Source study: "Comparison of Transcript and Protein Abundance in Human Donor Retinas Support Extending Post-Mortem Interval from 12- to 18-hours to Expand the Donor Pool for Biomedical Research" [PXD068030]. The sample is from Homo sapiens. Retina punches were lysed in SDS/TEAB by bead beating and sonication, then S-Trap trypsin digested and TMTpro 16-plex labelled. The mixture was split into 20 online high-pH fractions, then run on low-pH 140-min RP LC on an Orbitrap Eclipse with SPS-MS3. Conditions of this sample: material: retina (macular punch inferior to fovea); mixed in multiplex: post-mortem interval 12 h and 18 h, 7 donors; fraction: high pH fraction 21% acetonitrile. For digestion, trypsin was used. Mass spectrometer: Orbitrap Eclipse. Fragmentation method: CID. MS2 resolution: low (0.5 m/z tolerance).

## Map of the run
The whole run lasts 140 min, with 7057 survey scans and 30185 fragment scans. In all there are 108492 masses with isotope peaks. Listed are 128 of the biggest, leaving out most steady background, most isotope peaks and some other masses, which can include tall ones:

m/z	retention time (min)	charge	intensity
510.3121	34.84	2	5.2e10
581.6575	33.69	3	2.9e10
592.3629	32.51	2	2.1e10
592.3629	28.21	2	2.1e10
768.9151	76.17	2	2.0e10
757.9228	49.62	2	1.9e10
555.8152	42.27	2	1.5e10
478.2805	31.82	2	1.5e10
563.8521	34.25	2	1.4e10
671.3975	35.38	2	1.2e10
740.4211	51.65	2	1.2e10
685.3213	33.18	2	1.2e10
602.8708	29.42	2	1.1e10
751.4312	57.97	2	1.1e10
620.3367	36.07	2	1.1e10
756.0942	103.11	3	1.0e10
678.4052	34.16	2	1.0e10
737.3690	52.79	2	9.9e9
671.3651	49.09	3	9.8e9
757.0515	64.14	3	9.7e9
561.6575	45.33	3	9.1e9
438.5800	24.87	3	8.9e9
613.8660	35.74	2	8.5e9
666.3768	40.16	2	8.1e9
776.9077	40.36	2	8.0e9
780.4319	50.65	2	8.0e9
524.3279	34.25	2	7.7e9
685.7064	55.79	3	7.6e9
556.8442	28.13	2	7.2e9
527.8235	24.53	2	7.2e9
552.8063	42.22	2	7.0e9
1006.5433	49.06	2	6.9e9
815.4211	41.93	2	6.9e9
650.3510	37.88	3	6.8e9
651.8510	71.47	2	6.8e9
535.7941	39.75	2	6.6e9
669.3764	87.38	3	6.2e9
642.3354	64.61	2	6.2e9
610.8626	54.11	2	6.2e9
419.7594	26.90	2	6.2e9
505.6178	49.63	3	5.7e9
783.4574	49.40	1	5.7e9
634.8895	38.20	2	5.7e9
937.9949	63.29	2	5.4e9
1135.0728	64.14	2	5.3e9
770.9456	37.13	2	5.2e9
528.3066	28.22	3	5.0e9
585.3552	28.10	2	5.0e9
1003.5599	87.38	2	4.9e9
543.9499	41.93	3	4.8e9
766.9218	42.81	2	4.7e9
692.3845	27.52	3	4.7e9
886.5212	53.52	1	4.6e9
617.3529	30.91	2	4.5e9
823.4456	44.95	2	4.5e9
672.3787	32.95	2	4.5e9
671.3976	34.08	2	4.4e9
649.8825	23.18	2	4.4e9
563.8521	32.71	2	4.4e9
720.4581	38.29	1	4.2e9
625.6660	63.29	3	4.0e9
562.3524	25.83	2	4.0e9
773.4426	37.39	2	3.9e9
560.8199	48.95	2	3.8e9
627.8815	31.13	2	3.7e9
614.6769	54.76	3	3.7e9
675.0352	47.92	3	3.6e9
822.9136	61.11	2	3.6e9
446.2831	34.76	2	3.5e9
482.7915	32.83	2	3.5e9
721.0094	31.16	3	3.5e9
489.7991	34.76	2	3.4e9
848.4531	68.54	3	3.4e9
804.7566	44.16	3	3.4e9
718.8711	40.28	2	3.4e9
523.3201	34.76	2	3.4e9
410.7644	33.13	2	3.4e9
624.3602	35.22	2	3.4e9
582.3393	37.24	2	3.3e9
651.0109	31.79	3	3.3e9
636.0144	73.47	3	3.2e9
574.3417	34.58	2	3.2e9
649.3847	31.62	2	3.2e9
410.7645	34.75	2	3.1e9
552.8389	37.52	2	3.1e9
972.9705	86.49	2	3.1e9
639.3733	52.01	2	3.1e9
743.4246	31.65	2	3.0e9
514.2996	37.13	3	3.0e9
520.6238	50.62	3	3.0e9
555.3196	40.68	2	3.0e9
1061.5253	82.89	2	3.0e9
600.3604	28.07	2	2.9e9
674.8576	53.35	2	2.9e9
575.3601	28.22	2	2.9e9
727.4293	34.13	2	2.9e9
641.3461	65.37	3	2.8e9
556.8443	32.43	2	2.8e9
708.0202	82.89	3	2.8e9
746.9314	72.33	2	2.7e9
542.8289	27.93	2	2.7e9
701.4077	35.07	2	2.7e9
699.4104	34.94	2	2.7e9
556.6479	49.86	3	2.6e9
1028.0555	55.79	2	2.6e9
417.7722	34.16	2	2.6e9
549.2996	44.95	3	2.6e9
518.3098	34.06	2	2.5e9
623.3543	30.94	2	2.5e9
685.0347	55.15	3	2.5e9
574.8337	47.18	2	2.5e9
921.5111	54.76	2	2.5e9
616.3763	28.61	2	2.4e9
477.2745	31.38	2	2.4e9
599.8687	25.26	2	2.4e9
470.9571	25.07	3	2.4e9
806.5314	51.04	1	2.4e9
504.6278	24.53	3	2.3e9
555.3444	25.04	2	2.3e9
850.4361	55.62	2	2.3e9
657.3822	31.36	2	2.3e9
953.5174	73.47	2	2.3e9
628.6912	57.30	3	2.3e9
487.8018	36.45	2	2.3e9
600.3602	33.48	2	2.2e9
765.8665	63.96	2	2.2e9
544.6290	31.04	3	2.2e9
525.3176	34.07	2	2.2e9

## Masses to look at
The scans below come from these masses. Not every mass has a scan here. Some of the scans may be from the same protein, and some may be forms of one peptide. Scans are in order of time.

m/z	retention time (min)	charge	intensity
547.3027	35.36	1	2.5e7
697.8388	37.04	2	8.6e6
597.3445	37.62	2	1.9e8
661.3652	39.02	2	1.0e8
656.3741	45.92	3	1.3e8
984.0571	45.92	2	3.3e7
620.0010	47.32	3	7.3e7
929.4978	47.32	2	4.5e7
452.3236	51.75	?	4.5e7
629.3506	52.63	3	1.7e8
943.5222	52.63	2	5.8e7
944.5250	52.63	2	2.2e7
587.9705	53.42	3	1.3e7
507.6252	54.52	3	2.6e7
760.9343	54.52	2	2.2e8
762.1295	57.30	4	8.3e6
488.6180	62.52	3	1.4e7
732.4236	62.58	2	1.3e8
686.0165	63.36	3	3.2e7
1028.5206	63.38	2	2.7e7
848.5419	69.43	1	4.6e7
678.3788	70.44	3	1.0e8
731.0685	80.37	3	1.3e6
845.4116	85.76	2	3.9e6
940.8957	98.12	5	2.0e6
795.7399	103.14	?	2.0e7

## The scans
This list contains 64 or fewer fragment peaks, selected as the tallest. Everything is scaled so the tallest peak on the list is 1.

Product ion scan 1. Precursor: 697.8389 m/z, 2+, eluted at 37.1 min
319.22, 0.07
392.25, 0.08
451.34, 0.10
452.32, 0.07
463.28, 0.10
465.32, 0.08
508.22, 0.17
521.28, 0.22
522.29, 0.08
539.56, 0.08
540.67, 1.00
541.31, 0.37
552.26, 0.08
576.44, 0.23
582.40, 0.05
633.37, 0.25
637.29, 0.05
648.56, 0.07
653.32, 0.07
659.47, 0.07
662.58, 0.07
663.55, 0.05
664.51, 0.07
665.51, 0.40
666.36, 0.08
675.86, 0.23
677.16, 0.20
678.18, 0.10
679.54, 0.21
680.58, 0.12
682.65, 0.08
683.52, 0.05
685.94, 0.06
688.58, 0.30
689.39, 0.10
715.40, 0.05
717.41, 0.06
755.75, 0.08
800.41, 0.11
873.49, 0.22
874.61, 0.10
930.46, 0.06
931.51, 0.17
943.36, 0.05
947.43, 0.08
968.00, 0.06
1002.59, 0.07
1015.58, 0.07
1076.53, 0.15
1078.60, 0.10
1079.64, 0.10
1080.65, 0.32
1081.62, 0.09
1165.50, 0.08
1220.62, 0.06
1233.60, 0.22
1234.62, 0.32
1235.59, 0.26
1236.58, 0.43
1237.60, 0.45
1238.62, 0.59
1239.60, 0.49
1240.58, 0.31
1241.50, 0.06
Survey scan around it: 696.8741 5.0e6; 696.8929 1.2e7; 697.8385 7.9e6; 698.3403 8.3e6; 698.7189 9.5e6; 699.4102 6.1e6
Peaks accounted for: 319.22 (y3 +GSR), 930.46 (y8), 465.32 (b1 +[TMTpro]-C[Carbamidomethyl]), 637.29 (b3 +TA), 800.41 (b4 +Y), 947.43 (b5 +F), 1076.53 (b6 +E), 1220.62 (b8 +GS), 688.58 (parent-H2O(2+))
Peptide candidates:
1. [TMTpro]-C[Carbamidomethyl]TAYFEGSR (prob. 65%)

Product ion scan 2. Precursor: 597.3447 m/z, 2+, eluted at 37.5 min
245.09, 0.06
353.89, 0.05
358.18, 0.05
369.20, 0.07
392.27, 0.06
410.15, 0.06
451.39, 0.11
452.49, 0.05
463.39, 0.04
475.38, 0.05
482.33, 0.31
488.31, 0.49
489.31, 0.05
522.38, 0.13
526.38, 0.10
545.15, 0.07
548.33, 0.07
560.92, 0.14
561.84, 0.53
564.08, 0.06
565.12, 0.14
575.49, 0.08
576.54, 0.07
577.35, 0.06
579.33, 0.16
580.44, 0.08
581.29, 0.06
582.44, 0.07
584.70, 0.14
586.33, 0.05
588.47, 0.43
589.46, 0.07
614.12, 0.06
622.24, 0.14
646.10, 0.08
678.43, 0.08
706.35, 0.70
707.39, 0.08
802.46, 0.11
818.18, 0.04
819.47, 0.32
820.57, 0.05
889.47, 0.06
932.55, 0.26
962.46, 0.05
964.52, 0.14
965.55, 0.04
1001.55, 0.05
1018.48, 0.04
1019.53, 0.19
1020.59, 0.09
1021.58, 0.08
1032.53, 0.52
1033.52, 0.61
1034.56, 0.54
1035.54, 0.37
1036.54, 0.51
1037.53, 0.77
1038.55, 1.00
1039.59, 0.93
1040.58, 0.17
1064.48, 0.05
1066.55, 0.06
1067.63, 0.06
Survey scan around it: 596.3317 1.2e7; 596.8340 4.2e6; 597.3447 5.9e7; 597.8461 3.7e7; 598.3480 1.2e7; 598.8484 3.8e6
Peaks accounted for: 488.31 (y4), 802.46 (y7 +ANE), 392.27 (b1 +[TMTpro]-S), 463.39 (b2 +A), 577.35 (b3 +N), 706.35 (b4 +E), 819.47 (b5 +L), 932.55 (b6 +L), 1019.53 (b7 +S), 245.09 (y2-NH3), 358.18 (y3-NH3), 1001.55 (b7-H2O), 588.47 (parent-H2O(2+)), 489.31 (y4 M+1), 707.39 (b4 M+1), 820.57 (b5 M+1), 1020.59 (b7 M+1)
Peptide candidates:
1. [TMTpro]-SANELLSR (prob. 99%)

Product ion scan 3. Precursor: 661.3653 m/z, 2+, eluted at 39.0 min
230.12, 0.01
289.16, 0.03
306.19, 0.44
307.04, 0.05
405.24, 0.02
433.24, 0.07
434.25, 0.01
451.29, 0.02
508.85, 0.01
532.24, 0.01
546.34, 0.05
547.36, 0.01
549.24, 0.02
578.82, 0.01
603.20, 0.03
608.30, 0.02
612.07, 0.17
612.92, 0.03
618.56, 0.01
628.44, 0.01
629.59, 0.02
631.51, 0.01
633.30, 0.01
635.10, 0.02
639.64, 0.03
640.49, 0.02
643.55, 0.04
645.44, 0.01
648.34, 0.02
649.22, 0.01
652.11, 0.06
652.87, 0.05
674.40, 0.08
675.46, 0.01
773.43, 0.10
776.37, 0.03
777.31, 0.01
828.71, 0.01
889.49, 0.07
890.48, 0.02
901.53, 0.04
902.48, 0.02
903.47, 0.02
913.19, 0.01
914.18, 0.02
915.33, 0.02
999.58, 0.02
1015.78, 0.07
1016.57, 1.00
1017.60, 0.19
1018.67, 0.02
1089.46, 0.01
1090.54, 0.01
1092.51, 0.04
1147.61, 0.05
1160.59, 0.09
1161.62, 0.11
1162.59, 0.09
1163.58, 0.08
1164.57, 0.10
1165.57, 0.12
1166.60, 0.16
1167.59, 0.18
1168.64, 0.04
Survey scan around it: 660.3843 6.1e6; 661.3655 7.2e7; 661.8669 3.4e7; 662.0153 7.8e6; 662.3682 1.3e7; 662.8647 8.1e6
Peaks accounted for: 306.19 (y2 +MR), 549.24 (y4 +QD), 648.34 (y5 +V), 776.37 (y6 +Q), 889.49 (y7 +L), 433.24 (b1 +[TMTpro]-Q), 546.34 (b2 +L), 674.40 (b3 +Q), 773.43 (b4 +V), 901.53 (b5 +Q), 1016.57 (b6 +D), 1147.61 (b7 +M), 289.16 (y2-NH3), 999.58 (b6-NH3), 434.25 (b1 M+1), 547.36 (b2 M+1), 675.46 (b3 M+1), 777.31 (y6 M+1), 890.48 (y7 M+1), 902.48 (b5 M+1), 1017.60 (b6 M+1)
Peptide candidates:
1. [TMTpro]-QLQVQDMR (prob. 99%)

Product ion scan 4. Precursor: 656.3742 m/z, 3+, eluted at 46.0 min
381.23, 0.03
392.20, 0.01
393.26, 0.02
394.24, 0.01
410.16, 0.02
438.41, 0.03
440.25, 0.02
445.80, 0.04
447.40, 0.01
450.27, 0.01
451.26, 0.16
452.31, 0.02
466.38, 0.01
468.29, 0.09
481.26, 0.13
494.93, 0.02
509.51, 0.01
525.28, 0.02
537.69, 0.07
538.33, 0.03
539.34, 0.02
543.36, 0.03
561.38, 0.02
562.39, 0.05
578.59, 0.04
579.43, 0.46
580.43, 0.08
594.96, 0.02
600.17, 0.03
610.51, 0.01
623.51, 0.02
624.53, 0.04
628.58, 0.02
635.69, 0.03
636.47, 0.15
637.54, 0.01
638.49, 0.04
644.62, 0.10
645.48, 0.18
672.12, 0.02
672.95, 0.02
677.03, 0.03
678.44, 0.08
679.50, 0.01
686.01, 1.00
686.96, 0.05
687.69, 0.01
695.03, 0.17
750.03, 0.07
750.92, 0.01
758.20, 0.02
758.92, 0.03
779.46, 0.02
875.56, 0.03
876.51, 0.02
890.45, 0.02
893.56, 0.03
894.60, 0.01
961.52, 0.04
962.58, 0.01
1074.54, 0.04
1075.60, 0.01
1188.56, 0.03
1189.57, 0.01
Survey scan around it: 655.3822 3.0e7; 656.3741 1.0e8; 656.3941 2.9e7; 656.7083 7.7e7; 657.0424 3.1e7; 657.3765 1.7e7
Peaks accounted for: 451.26 (y1 +K[TMTpro]), 579.43 (y2 +Q), 678.44 (y3 +V), 893.56 (y5 +NT), 890.45 (b6), 445.80 (b6(2+)), 961.52 (b7 +A), 481.26 (b7(2+)), 1074.54 (b8 +L), 1188.56 (b9 +N), 645.48 (b10(2+) +T), 695.03 (b11(2+) +V), 875.56 (y5-H2O), 636.47 (b10-H2O(2+)), 686.01 (b11-H2O(2+)), 750.03 (b12-H2O(2+)), 452.31 (y1 M+1), 580.43 (y2 M+1), 679.50 (y3 M+1), 894.60 (y5 M+1), 962.58 (b7 M+1), 1075.60 (b8 M+1), 1189.57 (b9 M+1)
Peptide candidates:
1. [TMTpro]-QEGEAAALNTVQK[TMTpro] (prob. 99%)

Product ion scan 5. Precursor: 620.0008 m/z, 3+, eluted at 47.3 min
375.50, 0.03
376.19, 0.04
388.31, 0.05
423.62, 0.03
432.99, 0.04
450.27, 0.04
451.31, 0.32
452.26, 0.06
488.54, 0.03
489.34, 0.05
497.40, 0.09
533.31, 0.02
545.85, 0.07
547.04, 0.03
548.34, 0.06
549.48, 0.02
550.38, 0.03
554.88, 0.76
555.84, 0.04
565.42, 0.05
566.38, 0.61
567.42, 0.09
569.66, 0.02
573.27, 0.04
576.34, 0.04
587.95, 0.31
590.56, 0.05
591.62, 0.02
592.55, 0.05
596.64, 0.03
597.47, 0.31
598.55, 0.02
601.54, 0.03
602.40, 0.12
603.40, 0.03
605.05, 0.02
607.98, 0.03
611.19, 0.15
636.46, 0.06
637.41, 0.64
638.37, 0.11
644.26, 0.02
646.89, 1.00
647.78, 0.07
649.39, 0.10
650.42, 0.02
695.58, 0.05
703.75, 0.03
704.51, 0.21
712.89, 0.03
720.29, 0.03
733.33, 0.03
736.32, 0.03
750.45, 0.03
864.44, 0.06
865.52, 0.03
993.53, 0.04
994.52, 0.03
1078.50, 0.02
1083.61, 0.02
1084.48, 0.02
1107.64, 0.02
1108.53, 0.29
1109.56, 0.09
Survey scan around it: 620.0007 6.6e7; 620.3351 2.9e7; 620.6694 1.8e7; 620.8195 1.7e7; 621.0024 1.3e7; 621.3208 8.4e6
Peaks accounted for: 451.31 (y1 +K[TMTpro]), 566.38 (y2 +D), 637.41 (y3 +A), 750.45 (y4 +I), 376.19 (b1 +[TMTpro]-A), 489.34 (b2 +L), 649.39 (b3 +C[Carbamidomethyl]), 736.32 (b4 +S), 864.44 (b5 +Q), 993.53 (b6 +E), 497.40 (b6(2+)), 1108.53 (b7 +D), 554.88 (b7(2+)), 611.19 (b8(2+) +I), 646.89 (b9(2+) +A), 704.51 (b10(2+) +D), 548.34 (y2-H2O), 602.40 (b8-H2O(2+)), 452.26 (y1 M+1), 549.48 (y2-H2O M+1), 567.42 (y2 M+1), 638.37 (y3 M+1), 650.42 (b3 M+1), 1109.56 (b7 M+1)
Peptide candidates:
1. [TMTpro]-ALC[Carbamidomethyl]SQEDIADK[TMTpro] (prob. 99%)

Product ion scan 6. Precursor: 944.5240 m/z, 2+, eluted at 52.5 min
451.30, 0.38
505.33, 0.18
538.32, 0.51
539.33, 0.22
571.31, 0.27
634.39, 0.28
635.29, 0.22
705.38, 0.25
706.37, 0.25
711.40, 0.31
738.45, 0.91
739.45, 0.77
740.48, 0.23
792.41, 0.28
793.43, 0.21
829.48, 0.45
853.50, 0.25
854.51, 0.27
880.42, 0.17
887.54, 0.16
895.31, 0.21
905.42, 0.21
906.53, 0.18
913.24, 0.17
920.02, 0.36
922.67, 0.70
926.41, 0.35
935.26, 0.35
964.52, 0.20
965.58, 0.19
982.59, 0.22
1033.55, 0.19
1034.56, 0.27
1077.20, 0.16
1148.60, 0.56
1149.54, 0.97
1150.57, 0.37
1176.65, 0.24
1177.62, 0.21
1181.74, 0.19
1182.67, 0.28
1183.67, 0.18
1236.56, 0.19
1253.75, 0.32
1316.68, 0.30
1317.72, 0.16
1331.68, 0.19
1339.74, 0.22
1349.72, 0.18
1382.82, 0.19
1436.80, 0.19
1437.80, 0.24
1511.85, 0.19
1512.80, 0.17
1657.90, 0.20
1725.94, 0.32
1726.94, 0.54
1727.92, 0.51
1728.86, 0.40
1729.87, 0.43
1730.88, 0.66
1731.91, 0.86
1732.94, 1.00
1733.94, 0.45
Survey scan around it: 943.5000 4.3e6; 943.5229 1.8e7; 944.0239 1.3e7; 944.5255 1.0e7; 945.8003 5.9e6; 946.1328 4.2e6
Peaks accounted for: 451.30 (y1 +K[TMTpro]), 538.32 (y2 +S), 738.45 (y4 +SL), 853.50 (y5 +D), 982.59 (y6 +Q[Deamidated]), 1182.67 (y8 +SL), 1253.75 (y9 +A), 1382.82 (y10 +E), 1511.85 (y11 +E), 505.33 (b2 +[TMTpro]-AE), 705.38 (b4 +EA), 792.41 (b5 +S), 905.42 (b6 +L), 1034.56 (b7 +Q[Deamidated]), 1149.54 (b8 +D), 1236.56 (b9 +S), 1349.72 (b10 +L), 1436.80 (b11 +S), 964.52 (y6-H2O), 887.54 (b6-H2O), 1331.68 (b10-H2O), 634.39 (b3 or y3-NH3), 935.26 (parent-H2O(2+)), 539.33 (y2 M+1), 1150.57 (b8 M+1), 1183.67 (y8 M+1), 1512.80 (y11 M+1)
Peptide candidates:
1. [TMTpro]-AEEASLQ[Deamidated]DSLSK[TMTpro] as its M+1 isotope (prob. 90%)

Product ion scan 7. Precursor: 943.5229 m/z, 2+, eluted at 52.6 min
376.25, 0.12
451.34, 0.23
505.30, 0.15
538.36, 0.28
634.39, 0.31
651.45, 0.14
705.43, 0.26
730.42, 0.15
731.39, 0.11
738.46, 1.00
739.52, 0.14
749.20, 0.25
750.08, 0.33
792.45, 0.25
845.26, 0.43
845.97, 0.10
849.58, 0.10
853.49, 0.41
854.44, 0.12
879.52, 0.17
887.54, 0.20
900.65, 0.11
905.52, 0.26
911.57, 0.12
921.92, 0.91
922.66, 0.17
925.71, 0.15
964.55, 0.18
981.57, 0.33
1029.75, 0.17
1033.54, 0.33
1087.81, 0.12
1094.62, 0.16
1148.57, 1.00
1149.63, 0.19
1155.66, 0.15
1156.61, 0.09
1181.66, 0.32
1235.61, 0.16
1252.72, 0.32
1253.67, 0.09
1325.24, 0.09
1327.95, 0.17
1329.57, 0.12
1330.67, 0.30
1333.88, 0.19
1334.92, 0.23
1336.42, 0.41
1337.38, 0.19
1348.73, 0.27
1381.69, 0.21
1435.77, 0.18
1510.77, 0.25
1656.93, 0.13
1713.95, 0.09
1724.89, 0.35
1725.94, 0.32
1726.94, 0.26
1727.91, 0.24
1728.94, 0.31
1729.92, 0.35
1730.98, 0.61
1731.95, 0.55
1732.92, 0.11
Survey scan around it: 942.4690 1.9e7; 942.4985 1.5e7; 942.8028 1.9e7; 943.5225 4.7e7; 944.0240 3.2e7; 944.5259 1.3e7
Peaks accounted for: 451.34 (y1 +K[TMTpro]), 538.36 (y2 +S), 651.45 (y3 +L), 738.46 (y4 +S), 853.49 (y5 +D), 981.57 (y6 +Q), 1094.62 (y7 +L), 1181.66 (y8 +S), 1252.72 (y9 +A), 1381.69 (y10 +E), 1510.77 (y11 +E), 376.25 (b1 +[TMTpro]-A), 505.30 (b2 +E), 634.39 (b3 +E), 705.43 (b4 +A), 792.45 (b5 +S), 905.52 (b6 +L), 1033.54 (b7 +Q), 1148.57 (b8 +D), 1235.61 (b9 +S), 1348.73 (b10 +L), 1435.77 (b11 +S), 964.55 (y6-NH3), 887.54 (b6-H2O), 1330.67 (b10-H2O), 739.52 (y4 M+1), 854.44 (y5 M+1), 1149.63 (b8 M+1), 1253.67 (y9 M+1)
Peptide candidates:
1. [TMTpro]-AEEASLQDSLSK[TMTpro] (prob. 99%)

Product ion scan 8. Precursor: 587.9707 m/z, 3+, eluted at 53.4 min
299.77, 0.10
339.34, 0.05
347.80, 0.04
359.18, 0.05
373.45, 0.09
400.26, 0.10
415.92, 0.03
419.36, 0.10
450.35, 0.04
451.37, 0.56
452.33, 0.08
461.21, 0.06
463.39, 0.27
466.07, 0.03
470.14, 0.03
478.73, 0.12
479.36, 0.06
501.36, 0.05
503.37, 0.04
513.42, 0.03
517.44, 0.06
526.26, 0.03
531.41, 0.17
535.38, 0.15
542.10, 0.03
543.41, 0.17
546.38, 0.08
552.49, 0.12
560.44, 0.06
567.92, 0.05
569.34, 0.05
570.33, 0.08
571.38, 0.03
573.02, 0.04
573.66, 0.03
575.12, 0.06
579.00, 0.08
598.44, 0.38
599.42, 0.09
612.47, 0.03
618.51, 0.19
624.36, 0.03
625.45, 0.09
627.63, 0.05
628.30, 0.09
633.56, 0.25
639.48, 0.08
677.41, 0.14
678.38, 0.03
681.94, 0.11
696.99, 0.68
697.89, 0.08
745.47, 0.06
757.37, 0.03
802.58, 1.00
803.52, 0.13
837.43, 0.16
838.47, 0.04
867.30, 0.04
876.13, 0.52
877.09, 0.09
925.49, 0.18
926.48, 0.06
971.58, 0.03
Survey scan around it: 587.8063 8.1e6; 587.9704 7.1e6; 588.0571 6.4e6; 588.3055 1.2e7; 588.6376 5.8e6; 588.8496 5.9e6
Peaks accounted for: 400.26 (y3 +PQR), 513.42 (y4 +L), 628.30 (y5 +D), 757.37 (y6 +E), 925.49 (y8 +PA), 463.39 (y8(2+)), 543.41 (y9(2+) +C[Carbamidomethyl]), 546.38 (b2 +[TMTpro]-QL), 677.41 (b3 +M), 837.43 (b4 +C[Carbamidomethyl]), 419.36 (b4(2+)), 503.37 (b6(2+) +PA), 567.92 (b7(2+) +E), 625.45 (b8(2+) +D), 681.94 (b9(2+) +L), 678.38 (b3 M+1), 838.47 (b4 M+1), 926.48 (y8 M+1)
Peptide candidates:
1. [TMTpro]-QLMC[Carbamidomethyl]PAEDLPQR (prob. 90%)

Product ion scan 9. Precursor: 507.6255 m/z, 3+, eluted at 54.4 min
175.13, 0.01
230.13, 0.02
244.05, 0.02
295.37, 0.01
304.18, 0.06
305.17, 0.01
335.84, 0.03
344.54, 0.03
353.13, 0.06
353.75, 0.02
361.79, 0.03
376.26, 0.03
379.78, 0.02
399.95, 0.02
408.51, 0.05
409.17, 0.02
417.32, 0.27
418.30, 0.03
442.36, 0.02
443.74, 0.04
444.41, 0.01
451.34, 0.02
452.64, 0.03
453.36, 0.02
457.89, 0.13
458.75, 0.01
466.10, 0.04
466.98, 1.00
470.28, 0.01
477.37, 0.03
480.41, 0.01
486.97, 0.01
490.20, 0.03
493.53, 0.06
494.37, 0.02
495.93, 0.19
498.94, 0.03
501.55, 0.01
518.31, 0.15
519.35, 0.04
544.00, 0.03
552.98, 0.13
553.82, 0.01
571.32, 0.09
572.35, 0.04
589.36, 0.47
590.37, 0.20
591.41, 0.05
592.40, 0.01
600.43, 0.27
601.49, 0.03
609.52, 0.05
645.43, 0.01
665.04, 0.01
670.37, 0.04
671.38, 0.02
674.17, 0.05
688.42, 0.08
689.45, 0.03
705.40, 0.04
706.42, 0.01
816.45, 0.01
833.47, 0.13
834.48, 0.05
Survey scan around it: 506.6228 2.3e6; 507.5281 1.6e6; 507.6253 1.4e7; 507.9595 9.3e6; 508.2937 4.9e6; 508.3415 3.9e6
Peaks accounted for: 304.18 (y2 +ER), 518.31 (y4 +TL), 589.36 (y5 +A), 688.42 (y6 +V), 376.26 (b1 +[TMTpro]-A), 477.37 (b2 +T), 705.40 (b4 +LD), 833.47 (b5 +Q), 466.98 (b6(2+) +V), 552.98 (b8(2+) +AT), 609.52 (b9(2+) +L), 571.32 (y5-H2O), 670.37 (y6-H2O), 600.43 (b9-H2O(2+)), 417.32 (y3 or b5(2+)), 457.89 (b6-H2O(2+) or y8-NH3(2+)), 519.35 (y4 M+1), 671.38 (y6-H2O M+1), 689.45 (y6 M+1), 706.42 (b4 M+1), 834.48 (b5 M+1)
Peptide candidates:
1. [TMTpro]-ATLDQVATLER (prob. 99%)

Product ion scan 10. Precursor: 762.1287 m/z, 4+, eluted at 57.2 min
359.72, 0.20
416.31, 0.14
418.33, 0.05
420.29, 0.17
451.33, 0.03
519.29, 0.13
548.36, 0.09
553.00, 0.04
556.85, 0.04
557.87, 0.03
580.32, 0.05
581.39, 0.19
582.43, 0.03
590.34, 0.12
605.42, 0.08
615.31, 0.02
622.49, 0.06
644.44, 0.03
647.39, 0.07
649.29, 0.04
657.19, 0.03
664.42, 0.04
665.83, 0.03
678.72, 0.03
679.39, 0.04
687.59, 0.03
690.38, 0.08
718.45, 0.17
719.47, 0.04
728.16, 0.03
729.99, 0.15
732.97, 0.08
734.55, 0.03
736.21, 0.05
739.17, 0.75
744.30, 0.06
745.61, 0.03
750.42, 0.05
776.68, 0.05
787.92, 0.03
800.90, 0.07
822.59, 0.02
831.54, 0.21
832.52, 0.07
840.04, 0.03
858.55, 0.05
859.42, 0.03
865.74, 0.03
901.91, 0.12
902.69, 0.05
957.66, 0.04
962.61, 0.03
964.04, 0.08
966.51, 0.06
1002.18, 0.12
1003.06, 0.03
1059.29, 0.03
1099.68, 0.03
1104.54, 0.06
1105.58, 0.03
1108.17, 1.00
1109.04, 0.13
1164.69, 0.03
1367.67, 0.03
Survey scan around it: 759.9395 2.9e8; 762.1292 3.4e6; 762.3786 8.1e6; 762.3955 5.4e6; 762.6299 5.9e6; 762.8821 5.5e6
Peaks accounted for: 800.90 (y10(2+)), 858.55 (y11(2+) +D), 901.91 (y12(2+) +S), 966.51 (y13(2+) +E), 1002.18 (y14(2+) +A), 1108.17 (y16(2+) +PD), 739.17 (y16(3+)), 1164.69 (y17(2+) +L), 418.33 (b1 +[TMTpro]-I), 581.39 (b2 +Y), 718.45 (b3 +H), 359.72 (b3(2+)), 831.54 (b4 +L), 416.31 (b4(2+)), 787.92 (b11(2+)), 690.38 (a3), 582.43 (b2 M+1), 719.47 (b3 M+1), 832.52 (b4 M+1)
Peptide candidates:
1. [TMTpro]-IYHLPDAESDEDEDFK[TMTpro]EQTR (prob. 99%)

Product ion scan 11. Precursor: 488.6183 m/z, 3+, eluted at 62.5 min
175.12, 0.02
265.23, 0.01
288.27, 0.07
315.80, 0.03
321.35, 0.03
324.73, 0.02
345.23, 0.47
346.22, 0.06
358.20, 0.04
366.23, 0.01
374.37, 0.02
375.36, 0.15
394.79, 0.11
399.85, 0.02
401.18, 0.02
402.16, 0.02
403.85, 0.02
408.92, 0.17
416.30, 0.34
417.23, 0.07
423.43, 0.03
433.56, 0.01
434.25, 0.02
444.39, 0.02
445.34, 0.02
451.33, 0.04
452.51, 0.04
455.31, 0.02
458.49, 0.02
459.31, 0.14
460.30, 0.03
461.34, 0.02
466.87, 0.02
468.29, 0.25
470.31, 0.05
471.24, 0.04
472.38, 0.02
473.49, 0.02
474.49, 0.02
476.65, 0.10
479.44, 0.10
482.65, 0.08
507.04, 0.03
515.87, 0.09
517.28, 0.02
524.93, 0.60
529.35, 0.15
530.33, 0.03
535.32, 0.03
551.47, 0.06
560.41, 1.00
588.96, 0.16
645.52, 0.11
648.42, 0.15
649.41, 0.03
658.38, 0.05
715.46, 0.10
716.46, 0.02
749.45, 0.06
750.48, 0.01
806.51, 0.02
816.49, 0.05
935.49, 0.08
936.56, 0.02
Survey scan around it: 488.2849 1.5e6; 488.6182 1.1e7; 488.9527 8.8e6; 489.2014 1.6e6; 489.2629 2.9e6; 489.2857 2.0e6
Peaks accounted for: 175.12 (y1 +R), 288.27 (y2 +L), 345.23 (y3 +G), 416.30 (y4 +A), 529.35 (y5 +L), 658.38 (y6 +E), 715.46 (y7 +G), 358.20 (y7(2+)), 816.49 (y8 +T), 408.92 (y8(2+)), 434.25 (b1 +[TMTpro]-E), 535.32 (b2 +T), 648.42 (b3 +L), 749.45 (b4 +T), 375.36 (b4(2+)), 806.51 (b5 +G), 403.85 (b5(2+)), 935.49 (b6 +E), 468.29 (b6(2+)), 524.93 (b7(2+) +L), 560.41 (b8(2+) +A), 588.96 (b9(2+) +G), 645.52 (b10(2+) +L), 394.79 (b5-H2O(2+)), 459.31 (b6-H2O(2+)), 515.87 (y10(2+) or b7-H2O(2+)), 417.23 (y4 M+1), 530.33 (y5 M+1), 649.41 (b3 M+1), 716.46 (y7 M+1), 750.48 (b4 M+1), 936.56 (b6 M+1)
Peptide candidates:
1. [TMTpro]-ETLTGELAGLR (prob. 99%)

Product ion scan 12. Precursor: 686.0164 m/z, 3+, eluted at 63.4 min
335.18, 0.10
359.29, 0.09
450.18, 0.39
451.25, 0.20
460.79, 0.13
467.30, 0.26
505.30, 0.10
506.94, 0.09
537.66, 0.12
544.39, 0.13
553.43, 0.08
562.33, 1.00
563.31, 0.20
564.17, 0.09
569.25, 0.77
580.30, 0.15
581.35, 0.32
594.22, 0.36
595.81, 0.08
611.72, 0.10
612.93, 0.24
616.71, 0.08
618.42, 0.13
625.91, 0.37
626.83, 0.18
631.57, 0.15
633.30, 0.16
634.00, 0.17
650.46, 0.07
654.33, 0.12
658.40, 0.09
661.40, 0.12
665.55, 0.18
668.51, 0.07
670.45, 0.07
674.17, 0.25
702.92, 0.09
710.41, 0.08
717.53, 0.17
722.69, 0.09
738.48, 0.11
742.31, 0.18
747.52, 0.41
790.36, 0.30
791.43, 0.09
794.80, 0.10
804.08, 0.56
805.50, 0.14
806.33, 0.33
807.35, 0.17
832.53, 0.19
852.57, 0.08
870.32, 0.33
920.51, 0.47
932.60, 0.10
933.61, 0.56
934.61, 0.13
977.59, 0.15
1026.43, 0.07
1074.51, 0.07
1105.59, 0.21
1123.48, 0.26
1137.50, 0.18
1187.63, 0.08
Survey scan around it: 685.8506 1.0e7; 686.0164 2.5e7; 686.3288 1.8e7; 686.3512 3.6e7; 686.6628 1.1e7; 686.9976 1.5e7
Peaks accounted for: 335.18 (y2 +C[Carbamidomethyl]R), 450.18 (y3 +N[Deamidated]), 563.31 (y4 +I), 806.33 (y7 +GDA), 1026.43 (y9 +GY), 1123.48 (y10 +P), 562.33 (y10(2+)), 612.93 (y11(2+) +T), 670.45 (y12(2+) +D), 618.42 (b3 +[TMTpro]-LTV), 717.53 (b4 +V), 832.53 (b5 +D), 933.61 (b6 +T), 544.39 (b8(2+) +PG), 625.91 (b9(2+) +Y), 654.33 (b10(2+) +G), 747.52 (b12(2+) +DA), 804.08 (b13(2+) +I), 553.43 (y10-H2O(2+)), 661.40 (y12-H2O(2+)), 702.92 (b11-H2O(2+)), 738.48 (b12-H2O(2+)), 852.57 (b14-H2O(2+)), 932.60 (b15-H2O(2+)), 564.17 (y4 M+1), 807.35 (y7 M+1), 934.61 (b6 M+1)
Peptide candidates:
1. [TMTpro]-LTVVDTPGYGDAIN[Deamidated]C[Carbamidomethyl]R (prob. 98%)

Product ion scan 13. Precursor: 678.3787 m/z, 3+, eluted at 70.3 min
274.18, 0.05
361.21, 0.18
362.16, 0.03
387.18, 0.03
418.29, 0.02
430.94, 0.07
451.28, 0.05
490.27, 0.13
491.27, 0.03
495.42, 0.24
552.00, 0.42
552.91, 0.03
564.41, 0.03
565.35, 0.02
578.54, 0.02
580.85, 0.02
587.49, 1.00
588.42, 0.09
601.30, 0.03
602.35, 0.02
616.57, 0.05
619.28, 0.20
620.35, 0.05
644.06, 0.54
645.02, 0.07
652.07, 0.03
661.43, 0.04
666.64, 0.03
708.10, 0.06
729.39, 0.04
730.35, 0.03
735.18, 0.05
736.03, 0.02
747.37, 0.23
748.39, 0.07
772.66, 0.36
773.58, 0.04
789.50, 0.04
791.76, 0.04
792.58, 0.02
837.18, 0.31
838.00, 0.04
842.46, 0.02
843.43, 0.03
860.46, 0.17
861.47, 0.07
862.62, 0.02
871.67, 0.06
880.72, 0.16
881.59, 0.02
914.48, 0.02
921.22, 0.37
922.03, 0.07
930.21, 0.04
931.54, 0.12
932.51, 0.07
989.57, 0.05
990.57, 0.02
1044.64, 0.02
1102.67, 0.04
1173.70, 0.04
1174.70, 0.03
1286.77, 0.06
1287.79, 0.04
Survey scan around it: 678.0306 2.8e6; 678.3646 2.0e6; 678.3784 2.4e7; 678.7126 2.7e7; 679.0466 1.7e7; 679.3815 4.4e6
Peaks accounted for: 274.18 (y2 +VR), 361.21 (y3 +S), 490.27 (y4 +E), 619.28 (y5 +E), 747.37 (y6 +Q), 860.46 (y7 +L), 931.54 (y8 +A), 1044.64 (y9 +L), 418.29 (b1 +[TMTpro]-L), 661.43 (b4 +SGV), 789.50 (b5 +Q), 989.57 (b7 +AE), 495.42 (b7(2+)), 1102.67 (b8 +L), 552.00 (b8(2+)), 1286.77 (b10 +AL), 644.06 (b10(2+)), 708.10 (b11(2+) +Q), 772.66 (b12(2+) +E), 837.18 (b13(2+) +E), 880.72 (b14(2+) +S), 930.21 (b15(2+) +V), 601.30 (y5-H2O), 729.39 (y6-H2O), 921.22 (b15-H2O(2+)), 587.49 (y10(2+) or b9(2+)), 362.16 (y3 M+1), 491.27 (y4 M+1), 620.35 (y5 M+1), 748.39 (y6 M+1), 861.47 (y7 M+1), 932.51 (y8 M+1), 990.57 (b7 M+1), 1287.79 (b10 M+1)
Peptide candidates:
1. [TMTpro]-LSGVQAELALQEESVR (prob. 99%)

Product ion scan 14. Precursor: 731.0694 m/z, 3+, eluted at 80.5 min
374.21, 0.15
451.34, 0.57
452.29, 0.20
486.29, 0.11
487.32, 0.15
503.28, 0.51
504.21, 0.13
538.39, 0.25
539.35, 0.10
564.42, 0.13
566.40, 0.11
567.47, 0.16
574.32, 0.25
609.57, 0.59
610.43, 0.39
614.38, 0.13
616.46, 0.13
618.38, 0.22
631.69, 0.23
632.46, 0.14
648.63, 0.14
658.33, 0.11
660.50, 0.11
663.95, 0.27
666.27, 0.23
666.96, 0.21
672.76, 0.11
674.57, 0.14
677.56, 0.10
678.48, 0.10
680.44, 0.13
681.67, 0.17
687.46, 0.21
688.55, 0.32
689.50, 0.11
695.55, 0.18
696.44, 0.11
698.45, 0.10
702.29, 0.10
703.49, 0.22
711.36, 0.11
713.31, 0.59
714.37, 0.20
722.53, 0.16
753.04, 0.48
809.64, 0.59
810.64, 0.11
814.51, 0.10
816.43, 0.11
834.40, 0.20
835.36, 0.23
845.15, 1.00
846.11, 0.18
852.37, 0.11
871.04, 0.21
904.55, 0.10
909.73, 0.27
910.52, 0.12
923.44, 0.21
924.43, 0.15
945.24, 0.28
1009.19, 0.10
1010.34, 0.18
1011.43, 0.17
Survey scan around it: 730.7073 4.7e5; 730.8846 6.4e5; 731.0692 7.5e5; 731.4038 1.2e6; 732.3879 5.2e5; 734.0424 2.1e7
Peaks accounted for: 374.21 (y3 +AQR), 503.28 (y4 +E), 574.32 (y5 +A), 687.46 (y6 +L), 816.43 (y7 +E), 904.55 (b5), 567.47 (b8(2+) +TGA), 688.55 (b10(2+) +EL), 753.04 (b11(2+) +E), 809.64 (b12(2+) +L), 845.15 (b13(2+) +A), 909.73 (b14(2+) +E), 945.24 (b15(2+) +A), 1009.19 (b16(2+) +Q), 504.21 (y4 M+1)
Peptide candidates:
1. [TMTpro]-LDR[Deamidated]TLTGAELELAEAQR (prob. 70%)

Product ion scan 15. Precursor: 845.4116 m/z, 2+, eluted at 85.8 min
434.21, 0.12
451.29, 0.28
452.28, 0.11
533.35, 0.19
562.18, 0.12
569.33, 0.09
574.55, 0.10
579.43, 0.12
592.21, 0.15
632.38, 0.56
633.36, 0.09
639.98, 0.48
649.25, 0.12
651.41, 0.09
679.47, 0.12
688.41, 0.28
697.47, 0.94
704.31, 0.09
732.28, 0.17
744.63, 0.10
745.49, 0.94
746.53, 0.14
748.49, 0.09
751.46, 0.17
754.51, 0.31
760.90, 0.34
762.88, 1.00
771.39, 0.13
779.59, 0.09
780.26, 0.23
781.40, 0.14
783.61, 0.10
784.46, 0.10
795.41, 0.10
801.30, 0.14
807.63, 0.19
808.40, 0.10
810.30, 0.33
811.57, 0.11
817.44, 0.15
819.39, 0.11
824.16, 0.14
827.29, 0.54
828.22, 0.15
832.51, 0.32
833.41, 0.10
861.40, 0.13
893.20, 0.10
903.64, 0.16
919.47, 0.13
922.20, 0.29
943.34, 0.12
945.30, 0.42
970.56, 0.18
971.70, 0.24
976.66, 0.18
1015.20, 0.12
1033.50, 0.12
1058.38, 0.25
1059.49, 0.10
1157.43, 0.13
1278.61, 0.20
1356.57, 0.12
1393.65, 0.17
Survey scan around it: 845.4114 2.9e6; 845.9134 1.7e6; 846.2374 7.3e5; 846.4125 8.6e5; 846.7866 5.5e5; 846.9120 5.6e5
Peaks accounted for: 771.39 (y6), 945.30 (y8 +SS), 1058.38 (y9 +L), 1157.43 (y10 +V), 434.21 (b1 +[TMTpro]-E), 533.35 (b2 +V), 632.38 (b3 +V), 745.49 (b4 +L), 832.51 (b5 +S), 919.47 (b6 +S), 1033.50 (b7 +N), 1278.61 (b9 +NM), 1393.65 (b10 +D), 633.36 (b3 M+1), 746.53 (b4 M+1), 833.41 (b5 M+1), 1059.49 (y9 M+1)
Peptide candidates:
1. [TMTpro]-EVVLSSNNMDMF (prob. 99%)

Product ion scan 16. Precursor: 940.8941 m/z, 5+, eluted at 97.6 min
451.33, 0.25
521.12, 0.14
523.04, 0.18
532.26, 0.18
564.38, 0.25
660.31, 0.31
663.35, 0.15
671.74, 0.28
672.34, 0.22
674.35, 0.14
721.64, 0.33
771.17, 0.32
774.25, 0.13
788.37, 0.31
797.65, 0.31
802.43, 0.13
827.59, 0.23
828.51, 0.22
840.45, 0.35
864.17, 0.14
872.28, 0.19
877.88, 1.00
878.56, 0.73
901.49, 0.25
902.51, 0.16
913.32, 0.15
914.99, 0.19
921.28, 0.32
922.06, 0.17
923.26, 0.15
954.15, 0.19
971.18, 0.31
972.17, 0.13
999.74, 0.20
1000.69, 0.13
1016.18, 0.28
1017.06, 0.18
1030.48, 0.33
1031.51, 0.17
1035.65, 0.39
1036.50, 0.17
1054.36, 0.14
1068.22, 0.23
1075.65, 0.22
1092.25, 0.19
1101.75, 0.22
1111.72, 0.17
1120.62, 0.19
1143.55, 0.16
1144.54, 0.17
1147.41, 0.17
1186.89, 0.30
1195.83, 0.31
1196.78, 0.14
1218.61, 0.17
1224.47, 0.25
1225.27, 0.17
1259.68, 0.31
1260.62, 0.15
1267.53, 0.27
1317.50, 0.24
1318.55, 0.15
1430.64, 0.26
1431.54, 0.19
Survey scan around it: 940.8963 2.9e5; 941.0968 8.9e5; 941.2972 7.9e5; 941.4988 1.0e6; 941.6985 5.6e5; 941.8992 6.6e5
Peaks accounted for: 532.26 (y4), 660.31 (y5 +Q), 788.37 (y6 +Q), 901.49 (y7 +L), 451.33 (y7(2+)), 1030.48 (y8 +E), 1143.55 (y9 +L), 864.17 (y14(2+)), 971.18 (y16(2+) +VD), 1035.65 (y17(2+) +E), 1092.25 (y18(2+) +L), 1054.36 (y27(3+)), 674.35 (b3 +[TMTpro]-QIQ), 802.43 (b4 +Q), 721.64 (b10(2+)), 1068.22 (b16(2+)), 1111.72 (b17(2+) +S), 1195.83 (b19(2+) +PA), 1259.68 (b20(2+) +Q), 1430.64 (b23(2+) +LEV), 902.51 (y7 M+1), 1031.51 (y8 M+1)
Peptide candidates:
1. [TMTpro]-QIQQLEAQVVVLEQSHSPAQLEVDAQQQQLELQQEVER (prob. 99%)

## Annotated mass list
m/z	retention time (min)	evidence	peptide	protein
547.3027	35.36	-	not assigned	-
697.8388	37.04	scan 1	[TMTpro]-C[Carbamidomethyl]TAYFEGSR (uncertain)	LRP1, if the peptide is right
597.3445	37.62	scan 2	[TMTpro]-SANELLSR	CROCC
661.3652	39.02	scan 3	[TMTpro]-QLQVQDMR	CROCC
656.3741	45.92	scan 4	[TMTpro]-QEGEAAALNTVQK[TMTpro]	CROCC
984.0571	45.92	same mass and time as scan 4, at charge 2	[TMTpro]-QEGEAAALNTVQK[TMTpro]	CROCC
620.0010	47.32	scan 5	[TMTpro]-ALC[Carbamidomethyl]SQEDIADK[TMTpro]	FARSB
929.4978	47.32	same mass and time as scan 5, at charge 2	[TMTpro]-ALC[Carbamidomethyl]SQEDIADK[TMTpro]	FARSB
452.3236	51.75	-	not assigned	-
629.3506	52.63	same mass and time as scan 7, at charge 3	[TMTpro]-AEEASLQDSLSK[TMTpro]	CROCC (or a close relative)
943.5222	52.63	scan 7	[TMTpro]-AEEASLQDSLSK[TMTpro]	CROCC (or a close relative)
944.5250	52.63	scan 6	[TMTpro]-AEEASLQ[Deamidated]DSLSK[TMTpro] as its M+1 isotope	CROCC (or a close relative)
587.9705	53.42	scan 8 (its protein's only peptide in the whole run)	[TMTpro]-QLMC[Carbamidomethyl]PAEDLPQR	SLC6A13 (rests on one peptide)
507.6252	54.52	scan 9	[TMTpro]-ATLDQVATLER	CROCC
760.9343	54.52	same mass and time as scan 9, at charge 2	[TMTpro]-ATLDQVATLER	CROCC
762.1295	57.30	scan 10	[TMTpro]-IYHLPDAESDEDEDFK[TMTpro]EQTR	SEPTIN2
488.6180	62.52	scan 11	[TMTpro]-ETLTGELAGLR	CROCC
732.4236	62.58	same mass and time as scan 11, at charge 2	[TMTpro]-ETLTGELAGLR	CROCC
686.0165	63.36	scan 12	[TMTpro]-LTVVDTPGYGDAIN[Deamidated]C[Carbamidomethyl]R	SEPTIN2
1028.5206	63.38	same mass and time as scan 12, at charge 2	[TMTpro]-LTVVDTPGYGDAIN[Deamidated]C[Carbamidomethyl]R	SEPTIN2
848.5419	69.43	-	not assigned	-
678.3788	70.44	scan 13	[TMTpro]-LSGVQAELALQEESVR	CROCC
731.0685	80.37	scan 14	[TMTpro]-LDR[Deamidated]TLTGAELELAEAQR (uncertain)	CROCC, if the peptide is right
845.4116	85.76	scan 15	[TMTpro]-EVVLSSNNMDMF	LRP1
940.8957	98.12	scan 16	[TMTpro]-QIQQLEAQVVVLEQSHSPAQLEVDAQQQQLELQQEVER	CROCC
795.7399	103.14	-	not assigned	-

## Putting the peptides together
- Scans 2, 3, 4, 6, 7, 9, 11, 13 and 16: 8 peptides of Rootletin (CROCC, Q5TZA2). These scans cover residues 532-539, 596-603, 729-740, 942-952, 1574-1589, 1597-1607, 1823-1835 and 1923-1960 of its 2017 residues. 1 of the peptides could also come from a close relative. Scan 14 may belong here too.
- Scans 10 and 12: 2 peptides of Septin-2 (SEPTIN2, Q15019). These scans cover residues 97-112 and 210-229 of its 361 residues.